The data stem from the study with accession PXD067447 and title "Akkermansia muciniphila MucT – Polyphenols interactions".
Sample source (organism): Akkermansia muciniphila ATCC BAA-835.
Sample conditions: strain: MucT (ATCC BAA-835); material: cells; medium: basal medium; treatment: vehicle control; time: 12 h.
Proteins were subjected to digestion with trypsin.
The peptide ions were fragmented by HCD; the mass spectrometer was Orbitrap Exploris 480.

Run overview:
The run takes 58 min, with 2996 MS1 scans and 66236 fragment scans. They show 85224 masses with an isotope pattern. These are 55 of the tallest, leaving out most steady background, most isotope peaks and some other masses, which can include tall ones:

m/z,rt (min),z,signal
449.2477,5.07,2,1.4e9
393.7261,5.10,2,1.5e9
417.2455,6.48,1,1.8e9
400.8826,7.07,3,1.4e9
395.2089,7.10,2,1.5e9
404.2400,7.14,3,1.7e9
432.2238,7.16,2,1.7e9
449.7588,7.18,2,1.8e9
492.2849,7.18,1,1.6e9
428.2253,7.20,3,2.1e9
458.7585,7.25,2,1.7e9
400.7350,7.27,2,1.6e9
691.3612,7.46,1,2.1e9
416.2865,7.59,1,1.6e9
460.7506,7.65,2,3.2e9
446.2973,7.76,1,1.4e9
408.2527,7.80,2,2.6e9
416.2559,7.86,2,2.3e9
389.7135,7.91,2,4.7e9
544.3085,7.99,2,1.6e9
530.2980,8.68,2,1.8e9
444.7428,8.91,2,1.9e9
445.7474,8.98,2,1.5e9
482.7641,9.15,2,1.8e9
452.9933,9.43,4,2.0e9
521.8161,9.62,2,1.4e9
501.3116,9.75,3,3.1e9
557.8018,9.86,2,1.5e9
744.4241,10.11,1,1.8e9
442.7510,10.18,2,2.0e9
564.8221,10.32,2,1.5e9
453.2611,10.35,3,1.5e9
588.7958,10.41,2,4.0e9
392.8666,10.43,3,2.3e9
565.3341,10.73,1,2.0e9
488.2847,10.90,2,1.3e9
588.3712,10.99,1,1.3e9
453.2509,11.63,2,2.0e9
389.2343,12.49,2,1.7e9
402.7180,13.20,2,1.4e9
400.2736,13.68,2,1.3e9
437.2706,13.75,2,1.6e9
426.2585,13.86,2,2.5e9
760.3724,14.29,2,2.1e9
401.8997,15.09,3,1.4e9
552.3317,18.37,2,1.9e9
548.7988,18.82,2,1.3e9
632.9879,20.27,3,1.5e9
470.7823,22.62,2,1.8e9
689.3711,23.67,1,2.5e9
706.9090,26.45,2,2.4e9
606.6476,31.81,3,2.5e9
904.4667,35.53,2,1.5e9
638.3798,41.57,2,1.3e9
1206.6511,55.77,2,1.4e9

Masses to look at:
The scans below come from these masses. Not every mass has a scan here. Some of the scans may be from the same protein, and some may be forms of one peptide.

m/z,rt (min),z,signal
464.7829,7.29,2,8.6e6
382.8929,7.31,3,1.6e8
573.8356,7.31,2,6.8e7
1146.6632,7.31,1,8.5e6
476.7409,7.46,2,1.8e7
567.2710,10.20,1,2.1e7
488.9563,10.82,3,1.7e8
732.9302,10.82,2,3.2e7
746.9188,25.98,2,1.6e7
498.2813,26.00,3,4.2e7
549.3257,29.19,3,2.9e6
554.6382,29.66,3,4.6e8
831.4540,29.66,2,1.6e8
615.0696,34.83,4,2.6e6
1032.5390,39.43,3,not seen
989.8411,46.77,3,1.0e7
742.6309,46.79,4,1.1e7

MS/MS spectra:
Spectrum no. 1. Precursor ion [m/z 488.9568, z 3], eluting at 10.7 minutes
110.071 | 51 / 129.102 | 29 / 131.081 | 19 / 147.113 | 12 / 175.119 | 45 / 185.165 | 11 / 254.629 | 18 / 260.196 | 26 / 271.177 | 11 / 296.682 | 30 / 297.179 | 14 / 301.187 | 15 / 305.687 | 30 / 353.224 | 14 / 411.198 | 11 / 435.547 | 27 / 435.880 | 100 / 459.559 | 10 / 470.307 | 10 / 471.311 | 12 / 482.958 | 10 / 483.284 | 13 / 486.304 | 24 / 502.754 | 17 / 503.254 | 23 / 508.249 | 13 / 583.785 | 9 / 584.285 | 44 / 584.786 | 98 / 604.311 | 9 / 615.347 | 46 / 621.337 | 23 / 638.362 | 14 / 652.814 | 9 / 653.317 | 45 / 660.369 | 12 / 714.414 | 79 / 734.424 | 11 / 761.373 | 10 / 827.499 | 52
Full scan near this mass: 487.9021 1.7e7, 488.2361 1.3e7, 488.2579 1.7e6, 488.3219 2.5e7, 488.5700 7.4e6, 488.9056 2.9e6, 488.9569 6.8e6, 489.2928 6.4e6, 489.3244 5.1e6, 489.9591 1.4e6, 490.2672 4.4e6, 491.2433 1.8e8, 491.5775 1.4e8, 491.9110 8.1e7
Explained peaks: 147.113 (y1 +K) | 301.187 (y3 +GP) | 486.304 (y5 +GK) | 615.347 (y6 +E) | 714.414 (y7 +V) | 827.499 (y8 +I) | 638.362 (b6) | 129.102 (y1-H2O) | 411.198 (b4-NH3) | 508.249 (b5-NH3) | 254.629 (b5-NH3²⁺) | 621.337 (b6-NH3) | 734.424 (b7-NH3) | 483.284 (prec-NH3³⁺)
Peptide: QGKNPLIVEGKGPK (0.90)

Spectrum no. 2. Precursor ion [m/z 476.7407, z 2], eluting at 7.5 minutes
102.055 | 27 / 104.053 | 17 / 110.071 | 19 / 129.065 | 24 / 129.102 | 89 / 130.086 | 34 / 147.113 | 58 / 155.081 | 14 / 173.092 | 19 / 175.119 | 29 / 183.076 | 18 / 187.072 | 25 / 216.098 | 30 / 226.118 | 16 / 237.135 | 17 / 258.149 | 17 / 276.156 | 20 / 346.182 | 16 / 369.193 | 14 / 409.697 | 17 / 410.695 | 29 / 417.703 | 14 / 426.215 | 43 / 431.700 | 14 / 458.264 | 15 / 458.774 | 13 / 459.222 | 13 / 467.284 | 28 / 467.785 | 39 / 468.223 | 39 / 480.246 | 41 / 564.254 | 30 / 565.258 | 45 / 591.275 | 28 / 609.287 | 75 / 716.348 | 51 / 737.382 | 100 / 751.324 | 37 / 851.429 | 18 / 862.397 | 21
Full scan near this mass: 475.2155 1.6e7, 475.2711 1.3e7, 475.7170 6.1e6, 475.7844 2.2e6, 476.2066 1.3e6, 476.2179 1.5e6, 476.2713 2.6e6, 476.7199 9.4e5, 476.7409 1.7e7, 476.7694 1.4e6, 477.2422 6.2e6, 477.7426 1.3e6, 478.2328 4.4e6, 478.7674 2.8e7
Explained peaks: 147.113 (y1 +K) | 276.156 (y2 +E) | 480.246 (y4 +GF) | 609.287 (y5 +E) | 737.382 (y6 +K) | 369.193 (y6²⁺) | 851.429 (y7 +N) | 426.215 (y7²⁺) | 216.098 (b2 +TN) | 129.102 (y1-H2O) | 130.086 (y1-NH3) | 258.149 (y2-H2O) | 591.275 (y5-H2O) | 417.703 (y7-NH3²⁺) | 468.223 (prec-NH3²⁺) | 187.072 (internal EG) | 102.055 (E immonium)
Peptide: TNKEGFEK (0.99)

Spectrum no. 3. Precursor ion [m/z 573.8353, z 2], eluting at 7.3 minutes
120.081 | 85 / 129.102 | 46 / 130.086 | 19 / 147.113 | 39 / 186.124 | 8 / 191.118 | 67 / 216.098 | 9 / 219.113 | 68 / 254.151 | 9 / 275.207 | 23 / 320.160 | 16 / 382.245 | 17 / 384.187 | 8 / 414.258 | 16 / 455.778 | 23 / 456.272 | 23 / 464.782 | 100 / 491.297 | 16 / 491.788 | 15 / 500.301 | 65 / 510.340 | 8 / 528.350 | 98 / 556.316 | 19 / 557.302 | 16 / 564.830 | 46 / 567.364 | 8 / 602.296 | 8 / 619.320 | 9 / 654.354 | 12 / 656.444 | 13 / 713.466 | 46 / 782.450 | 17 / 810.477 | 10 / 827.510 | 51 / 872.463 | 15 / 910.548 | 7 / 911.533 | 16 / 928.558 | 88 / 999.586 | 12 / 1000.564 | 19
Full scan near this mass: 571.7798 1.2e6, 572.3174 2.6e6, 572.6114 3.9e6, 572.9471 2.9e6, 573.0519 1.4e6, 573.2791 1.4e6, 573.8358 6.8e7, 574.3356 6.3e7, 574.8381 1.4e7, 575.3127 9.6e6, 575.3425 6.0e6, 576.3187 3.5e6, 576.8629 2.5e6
Explained peaks: 147.113 (y1 +K) | 275.207 (y2 +K) | 528.350 (y5 +PGV) | 656.444 (y6 +K) | 713.466 (y7 +G) | 827.510 (y8 +N) | 414.258 (y8²⁺) | 928.558 (y9 +T) | 464.782 (y9²⁺) | 999.586 (y10 +A) | 500.301 (y10²⁺) | 219.113 (b2 +FA) | 320.160 (b3 +T) | 619.320 (b6 +NGK) | 872.463 (b9 +PGV) | 1000.564 (b10 +K) | 129.102 (y1-H2O) | 130.086 (y1-NH3) | 810.477 (y8-NH3) | 910.548 (y9-H2O) | 911.533 (y9-NH3) | 455.778 (y9-H2O²⁺) | 456.272 (y9-NH3²⁺) | 491.297 (y10-H2O²⁺) | 491.788 (y10-NH3²⁺) | 602.296 (b6-NH3) | 191.118 (a2) | 564.830 (prec-H2O²⁺) | 186.124 (internal GK) | 216.098 (internal TN) | 254.151 (internal PGV) | 382.245 (internal KPGV) | 120.081 (F immonium)
Peptide: FATNGKPGVKK (0.99)

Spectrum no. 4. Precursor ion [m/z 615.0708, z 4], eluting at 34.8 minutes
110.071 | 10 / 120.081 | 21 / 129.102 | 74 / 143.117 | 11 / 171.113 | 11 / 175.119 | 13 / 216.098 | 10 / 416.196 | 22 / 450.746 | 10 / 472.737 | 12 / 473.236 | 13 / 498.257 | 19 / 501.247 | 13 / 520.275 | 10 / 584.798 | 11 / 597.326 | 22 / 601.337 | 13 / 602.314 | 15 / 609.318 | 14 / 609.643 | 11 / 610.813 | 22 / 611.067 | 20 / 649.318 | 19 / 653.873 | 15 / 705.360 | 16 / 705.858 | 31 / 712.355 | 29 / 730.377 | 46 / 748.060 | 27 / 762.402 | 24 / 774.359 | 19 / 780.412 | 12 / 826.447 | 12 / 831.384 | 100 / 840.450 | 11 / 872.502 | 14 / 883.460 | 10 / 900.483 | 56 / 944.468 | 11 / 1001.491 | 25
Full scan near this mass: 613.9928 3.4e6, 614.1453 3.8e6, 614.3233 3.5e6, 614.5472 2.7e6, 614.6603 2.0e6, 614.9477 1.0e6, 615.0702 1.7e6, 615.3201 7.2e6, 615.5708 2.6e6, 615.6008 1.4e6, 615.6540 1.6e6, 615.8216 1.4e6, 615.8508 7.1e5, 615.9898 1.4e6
Explained peaks: 175.119 (y1 +R) | 498.257 (y3 +WH) | 597.326 (y4 +V) | 712.355 (y5 +D) | 840.450 (y6 +K) | 520.275 (y8²⁺ +AQ) | 584.798 (y9²⁺ +E) | 649.318 (y10²⁺ +E) | 705.858 (y11²⁺ +L) | 762.402 (y12²⁺ +L) | 826.447 (y13²⁺ +K) | 705.360 (y17³⁺) | 748.060 (y18³⁺ +K) | 216.098 (b2 +TN) | 473.236 (b4 +KE) | 610.813 (prec-NH3⁴⁺) | 110.071 (H immonium) | 120.081 (F immonium) | 611.067 (prec-NH3⁴⁺ M+1)
Peptide: TNKEGFEKLLEEAQKDVWHR (0.99)

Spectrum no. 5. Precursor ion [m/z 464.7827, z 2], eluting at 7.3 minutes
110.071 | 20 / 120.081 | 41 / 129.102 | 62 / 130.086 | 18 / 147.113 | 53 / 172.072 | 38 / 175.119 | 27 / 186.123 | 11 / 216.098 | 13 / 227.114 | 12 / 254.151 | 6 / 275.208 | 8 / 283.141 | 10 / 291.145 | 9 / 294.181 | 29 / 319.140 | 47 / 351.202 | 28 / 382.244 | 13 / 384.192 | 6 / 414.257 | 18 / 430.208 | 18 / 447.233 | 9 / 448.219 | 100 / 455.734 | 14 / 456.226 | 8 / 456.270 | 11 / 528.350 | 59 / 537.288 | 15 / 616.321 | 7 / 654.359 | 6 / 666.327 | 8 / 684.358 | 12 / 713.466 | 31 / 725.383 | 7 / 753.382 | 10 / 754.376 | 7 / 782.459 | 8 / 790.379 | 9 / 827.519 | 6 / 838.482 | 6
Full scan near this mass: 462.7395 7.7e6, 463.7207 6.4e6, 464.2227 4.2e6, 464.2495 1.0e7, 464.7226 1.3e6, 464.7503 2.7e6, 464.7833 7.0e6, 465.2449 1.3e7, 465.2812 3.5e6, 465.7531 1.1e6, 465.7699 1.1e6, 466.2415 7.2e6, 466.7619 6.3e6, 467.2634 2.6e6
Compared with scan 3, the neutral mass is about 218.11 Da lighter. The two peak together, so the shorter may have broken off the longer in the ion source. The peaks in common include scan 3's y1, y2, y5, y7 and y8²⁺. Shifted by that mass: that scan's b9 to 654.359 (b7 here), b10 to 782.459 (b8 here).
Explained peaks: 147.113 (y1 +K) | 275.208 (y2 +K) | 528.350 (y5 +PGV) | 713.466 (y7 +GK) | 414.257 (y8²⁺ +N) | 216.098 (b2 +TN) | 654.359 (b7) | 782.459 (b8 +K) | 129.102 (y1-H2O) | 130.086 (y1-NH3) | 456.270 (prec-NH3²⁺) | 254.151 (internal PGV) | 382.244 (internal KPGV)
Peptide: TNGKPGVKK (0.99)

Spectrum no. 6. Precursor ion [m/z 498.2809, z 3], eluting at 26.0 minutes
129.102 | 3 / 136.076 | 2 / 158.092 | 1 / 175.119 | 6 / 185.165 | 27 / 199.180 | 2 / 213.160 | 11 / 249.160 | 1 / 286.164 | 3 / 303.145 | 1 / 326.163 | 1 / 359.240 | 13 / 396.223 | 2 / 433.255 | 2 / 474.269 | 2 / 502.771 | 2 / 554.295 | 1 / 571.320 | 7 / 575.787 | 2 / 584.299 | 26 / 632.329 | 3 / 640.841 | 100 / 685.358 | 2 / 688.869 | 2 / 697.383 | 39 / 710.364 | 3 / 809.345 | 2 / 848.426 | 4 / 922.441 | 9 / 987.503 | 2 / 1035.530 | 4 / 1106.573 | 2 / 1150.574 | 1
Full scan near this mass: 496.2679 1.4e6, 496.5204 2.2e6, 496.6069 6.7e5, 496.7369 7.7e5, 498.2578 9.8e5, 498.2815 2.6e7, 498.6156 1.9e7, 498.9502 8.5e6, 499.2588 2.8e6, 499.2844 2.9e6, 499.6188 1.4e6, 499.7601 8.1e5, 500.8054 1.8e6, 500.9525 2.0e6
Explained peaks: 175.119 (y1 +R) | 359.240 (y3 +LA) | 474.269 (y4 +D) | 571.320 (y5 +P) | 286.164 (y5²⁺) | 685.358 (y6 +N) | 848.426 (y7 +Y) | 502.771 (y8²⁺ +R) | 584.299 (y9²⁺ +Y) | 640.841 (y10²⁺ +L) | 697.383 (y11²⁺ +L) | 213.160 (b2 +VL) | 158.092 (y1-NH3) | 554.295 (y5-NH3) | 987.503 (y8-NH3) | 1150.574 (y9-NH3) | 575.787 (y9-NH3²⁺) | 632.329 (y10-NH3²⁺) | 688.869 (y11-NH3²⁺) | 396.223 (b6-NH3²⁺) | 185.165 (a2) | 433.255 (internal LYR) | 136.076 (Y immonium)
Peptide: VLLYRYNPDLAR (0.99)

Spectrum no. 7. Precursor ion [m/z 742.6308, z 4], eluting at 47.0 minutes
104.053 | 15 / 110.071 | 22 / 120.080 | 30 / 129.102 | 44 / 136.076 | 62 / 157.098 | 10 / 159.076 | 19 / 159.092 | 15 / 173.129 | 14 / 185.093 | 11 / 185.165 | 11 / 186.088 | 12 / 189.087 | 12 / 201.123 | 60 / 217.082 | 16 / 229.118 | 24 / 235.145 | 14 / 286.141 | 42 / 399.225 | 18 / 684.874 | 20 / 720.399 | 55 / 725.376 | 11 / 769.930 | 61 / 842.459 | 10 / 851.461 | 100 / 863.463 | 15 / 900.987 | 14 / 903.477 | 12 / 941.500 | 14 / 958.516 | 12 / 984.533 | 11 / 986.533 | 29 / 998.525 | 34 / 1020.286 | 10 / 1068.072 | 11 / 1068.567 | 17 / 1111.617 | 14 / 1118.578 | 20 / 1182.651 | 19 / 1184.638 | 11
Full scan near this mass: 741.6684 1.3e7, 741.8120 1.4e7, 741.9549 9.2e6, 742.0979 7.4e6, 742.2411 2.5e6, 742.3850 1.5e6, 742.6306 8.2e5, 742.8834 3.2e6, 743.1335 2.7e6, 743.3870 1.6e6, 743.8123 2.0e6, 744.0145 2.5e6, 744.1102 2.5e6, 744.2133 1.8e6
Explained peaks: 941.500 (y8) | 998.525 (y9 +G) | 1111.617 (y10 +L) | 1182.651 (y11 +A) | 684.874 (y13²⁺ +SV) | 720.399 (y14²⁺ +A) | 769.930 (y15²⁺ +V) | 851.461 (y16²⁺ +Y) | 900.987 (y17²⁺ +V) | 986.533 (y19²⁺ +GN) | 1068.072 (y20²⁺ +Y) | 1118.578 (y21²⁺ +T) | 229.118 (b2 +DL) | 286.141 (b3 +G) | 399.225 (b4 +L) | 129.102 (y1-H2O) | 842.459 (y16-H2O²⁺) | 201.123 (a2) | 159.076 (internal AS) | 104.053 (M immonium) | 110.071 (H immonium) | 136.076 (Y immonium) | 1068.567 (y20²⁺ M+1)
Peptide: DLGLMAMTYGNVYVASVALGAKDEHTLK (0.99)

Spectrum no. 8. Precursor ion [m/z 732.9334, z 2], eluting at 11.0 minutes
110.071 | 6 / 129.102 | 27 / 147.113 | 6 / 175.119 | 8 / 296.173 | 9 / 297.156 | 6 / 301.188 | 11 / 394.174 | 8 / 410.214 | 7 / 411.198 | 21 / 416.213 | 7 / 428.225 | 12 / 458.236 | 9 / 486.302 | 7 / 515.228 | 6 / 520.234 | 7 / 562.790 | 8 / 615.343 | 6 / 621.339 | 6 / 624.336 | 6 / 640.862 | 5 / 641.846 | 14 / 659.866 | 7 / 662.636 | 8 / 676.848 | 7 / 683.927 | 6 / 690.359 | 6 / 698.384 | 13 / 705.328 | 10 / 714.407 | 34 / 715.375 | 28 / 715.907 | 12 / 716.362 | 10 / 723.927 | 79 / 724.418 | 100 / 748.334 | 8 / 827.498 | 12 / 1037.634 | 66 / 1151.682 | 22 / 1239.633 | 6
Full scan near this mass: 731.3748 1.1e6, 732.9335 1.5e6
The same neutral mass as scan 1, at another charge and at about the same time. Recurring here: that scan's y1, y3, y5, y6, y7 and y8.
Explained peaks: 147.113 (y1 +K) | 301.188 (y3 +GP) | 486.302 (y5 +GK) | 615.343 (y6 +E) | 714.407 (y7 +V) | 827.498 (y8 +I) | 1037.634 (y10 +PL) | 1151.682 (y11 +N) | 428.225 (b4) | 659.866 (b13²⁺) | 129.102 (y1-H2O) | 296.173 (b3-H2O) | 297.156 (b3-NH3) | 410.214 (b4-H2O) | 411.198 (b4-NH3) | 621.339 (b6-NH3) | 723.927 (prec-H2O²⁺) | 724.418 (prec-NH3²⁺)
Peptide: QGKNPLIVEGKGPK (0.99)

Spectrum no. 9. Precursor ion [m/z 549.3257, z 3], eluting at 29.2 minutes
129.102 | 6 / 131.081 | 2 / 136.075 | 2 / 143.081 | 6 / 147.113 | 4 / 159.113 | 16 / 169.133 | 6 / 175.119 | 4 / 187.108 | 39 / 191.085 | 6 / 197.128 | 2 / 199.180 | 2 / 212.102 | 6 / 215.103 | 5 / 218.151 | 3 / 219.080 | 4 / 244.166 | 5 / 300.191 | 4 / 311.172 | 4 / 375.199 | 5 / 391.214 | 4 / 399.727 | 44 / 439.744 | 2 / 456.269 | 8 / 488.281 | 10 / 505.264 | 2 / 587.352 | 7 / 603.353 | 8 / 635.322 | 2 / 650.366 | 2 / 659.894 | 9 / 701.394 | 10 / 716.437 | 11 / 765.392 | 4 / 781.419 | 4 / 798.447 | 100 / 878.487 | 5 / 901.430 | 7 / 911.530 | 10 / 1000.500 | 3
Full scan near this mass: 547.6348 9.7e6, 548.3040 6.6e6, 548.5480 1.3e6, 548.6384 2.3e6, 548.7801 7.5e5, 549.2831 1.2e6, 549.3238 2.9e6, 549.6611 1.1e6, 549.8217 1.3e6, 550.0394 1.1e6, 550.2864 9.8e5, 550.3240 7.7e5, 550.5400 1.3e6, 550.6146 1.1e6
Explained peaks: 147.113 (y1 +K) | 218.151 (y2 +A) | 603.353 (y10²⁺) | 659.894 (y11²⁺ +L) | 716.437 (y12²⁺ +L) | 215.103 (b2 +DV) | 129.102 (y1-H2O) | 187.108 (a2) | 300.191 (a3)
Peptide: DVLLSENRFKLLAK (0.90)
Probable co-eluting peptide: SVIPNVLAER [z=2] - 175.119 (y1) | 375.199 (y3) | 488.281 (y4) | 587.352 (y5) | 701.394 (y6) | 798.447 (y7) | 911.530 (y8)

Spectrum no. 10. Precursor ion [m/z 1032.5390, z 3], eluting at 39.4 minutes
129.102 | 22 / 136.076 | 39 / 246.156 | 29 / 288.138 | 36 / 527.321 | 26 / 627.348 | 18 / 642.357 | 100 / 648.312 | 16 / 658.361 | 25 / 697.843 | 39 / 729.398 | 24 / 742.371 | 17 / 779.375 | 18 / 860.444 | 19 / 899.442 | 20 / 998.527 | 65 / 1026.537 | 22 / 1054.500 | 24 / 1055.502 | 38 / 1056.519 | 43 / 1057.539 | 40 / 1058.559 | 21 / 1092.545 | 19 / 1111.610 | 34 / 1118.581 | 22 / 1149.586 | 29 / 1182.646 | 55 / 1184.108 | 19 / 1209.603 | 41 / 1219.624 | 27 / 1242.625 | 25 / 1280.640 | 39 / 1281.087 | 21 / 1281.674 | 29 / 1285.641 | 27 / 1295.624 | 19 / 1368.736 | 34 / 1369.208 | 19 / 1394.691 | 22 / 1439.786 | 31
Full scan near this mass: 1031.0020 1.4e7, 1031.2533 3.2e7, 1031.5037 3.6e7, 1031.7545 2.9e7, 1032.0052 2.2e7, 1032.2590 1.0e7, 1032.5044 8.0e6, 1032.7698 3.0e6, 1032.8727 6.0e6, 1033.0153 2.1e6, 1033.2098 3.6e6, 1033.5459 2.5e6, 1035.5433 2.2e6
Against scan 7, this peptide measures about 128.10 Da heavier. Shared peaks include that scan's y9, y10, y11 and y21²⁺. Shifted by that mass: that scan's b4 to 527.321 (b5 here).
Explained peaks: 627.348 (y5) | 742.371 (y6 +D) | 998.527 (y9 +GAK) | 1111.610 (y10 +L) | 1182.646 (y11 +A) | 1368.736 (y13 +SV) | 1439.786 (y14 +A) | 1118.581 (y21²⁺) | 1184.108 (y22²⁺ +M) | 1219.624 (y23²⁺ +A) | 527.321 (b5) | 658.361 (b6 +M) | 729.398 (b7 +A) | 860.444 (b8 +M) | 1295.624 (b12) | 648.312 (b12²⁺) | 1394.691 (b13 +V) | 697.843 (b13²⁺) | 779.375 (b14²⁺ +Y) | 129.102 (y1-H2O) | 899.442 (b17-NH3²⁺) | 1026.537 (prec-H2O³⁺) | 136.076 (Y immonium)
Peptide: KDLGLMAMTYGNVYVASVALGAKDEHTLK (0.99)

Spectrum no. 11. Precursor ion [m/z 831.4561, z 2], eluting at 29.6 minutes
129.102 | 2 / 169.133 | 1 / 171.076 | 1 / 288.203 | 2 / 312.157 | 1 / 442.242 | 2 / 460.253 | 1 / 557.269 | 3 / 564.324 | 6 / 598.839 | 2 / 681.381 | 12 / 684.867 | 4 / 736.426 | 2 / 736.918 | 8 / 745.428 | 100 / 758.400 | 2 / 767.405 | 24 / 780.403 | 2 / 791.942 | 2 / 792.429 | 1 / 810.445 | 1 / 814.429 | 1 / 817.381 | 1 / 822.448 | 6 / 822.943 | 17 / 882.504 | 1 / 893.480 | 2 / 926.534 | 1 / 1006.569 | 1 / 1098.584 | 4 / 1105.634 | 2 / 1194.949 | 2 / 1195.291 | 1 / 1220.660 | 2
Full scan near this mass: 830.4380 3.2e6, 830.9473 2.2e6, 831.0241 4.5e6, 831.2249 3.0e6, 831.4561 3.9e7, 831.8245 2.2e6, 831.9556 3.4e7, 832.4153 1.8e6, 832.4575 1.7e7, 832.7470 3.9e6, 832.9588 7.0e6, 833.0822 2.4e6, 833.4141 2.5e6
Explained peaks: 564.324 (y4) | 780.403 (y6 +SE) | 893.480 (y7 +L) | 1006.569 (y8 +L) | 1105.634 (y9 +V) | 1220.660 (y10 +D) | 745.428 (y12²⁺ +LR) | 442.242 (b4) | 557.269 (b5 +D) | 882.504 (b8 +VLL) | 1098.584 (b10 +SE) | 684.867 (b12²⁺ +NR) | 758.400 (b13²⁺ +F) | 129.102 (y1-H2O) | 736.426 (y12-H2O²⁺) | 736.918 (y12-NH3²⁺) | 822.448 (prec-H2O²⁺) | 822.943 (prec-NH3²⁺)
Peptide: GDLRDVLLSENRFK (0.99)

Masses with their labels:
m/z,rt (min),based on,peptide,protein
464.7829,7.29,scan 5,TNGKPGVKK,Pyruvate flavodoxin/ferredoxin oxidoreductase domain protein (B2UQ98)
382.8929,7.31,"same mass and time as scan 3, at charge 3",FATNGKPGVKK,Pyruvate flavodoxin/ferredoxin oxidoreductase domain protein (B2UQ98)
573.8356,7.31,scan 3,FATNGKPGVKK,Pyruvate flavodoxin/ferredoxin oxidoreductase domain protein (B2UQ98)
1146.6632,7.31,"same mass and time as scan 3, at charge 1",FATNGKPGVKK,Pyruvate flavodoxin/ferredoxin oxidoreductase domain protein (B2UQ98)
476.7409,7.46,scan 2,TNKEGFEK,Pyruvate flavodoxin/ferredoxin oxidoreductase domain protein (B2UQ98)
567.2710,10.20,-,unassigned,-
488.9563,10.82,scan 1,QGKNPLIVEGKGPK,Pyruvate flavodoxin/ferredoxin oxidoreductase domain protein (B2UQ98)
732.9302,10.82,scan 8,QGKNPLIVEGKGPK,Pyruvate flavodoxin/ferredoxin oxidoreductase domain protein (B2UQ98)
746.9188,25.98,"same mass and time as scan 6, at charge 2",VLLYRYNPDLAR,Pyruvate flavodoxin/ferredoxin oxidoreductase domain protein (B2UQ98)
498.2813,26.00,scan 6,VLLYRYNPDLAR,Pyruvate flavodoxin/ferredoxin oxidoreductase domain protein (B2UQ98)
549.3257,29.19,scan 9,DVLLSENRFKLLAK,Pyruvate flavodoxin/ferredoxin oxidoreductase domain protein (B2UQ98)
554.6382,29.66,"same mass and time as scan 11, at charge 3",GDLRDVLLSENRFK,Pyruvate flavodoxin/ferredoxin oxidoreductase domain protein (B2UQ98)
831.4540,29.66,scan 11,GDLRDVLLSENRFK,Pyruvate flavodoxin/ferredoxin oxidoreductase domain protein (B2UQ98)
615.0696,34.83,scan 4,TNKEGFEKLLEEAQKDVWHR,Pyruvate flavodoxin/ferredoxin oxidoreductase domain protein (B2UQ98)
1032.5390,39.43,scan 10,KDLGLMAMTYGNVYVASVALGAKDEHTLK,Pyruvate flavodoxin/ferredoxin oxidoreductase domain protein (B2UQ98)
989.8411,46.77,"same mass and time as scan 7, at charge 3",DLGLMAMTYGNVYVASVALGAKDEHTLK,Pyruvate flavodoxin/ferredoxin oxidoreductase domain protein (B2UQ98)
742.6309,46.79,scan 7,DLGLMAMTYGNVYVASVALGAKDEHTLK,Pyruvate flavodoxin/ferredoxin oxidoreductase domain protein (B2UQ98)

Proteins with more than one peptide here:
- Scans 1, 2, 3, 4, 5, 6, 7, 8, 9, 10 and 11: 10 peptides of Pyruvate flavodoxin/ferredoxin oxidoreductase domain protein (Amuc_0799, B2UQ98). These scans cover residues 1031-1069 and 1112-1175 of its 1192 residues.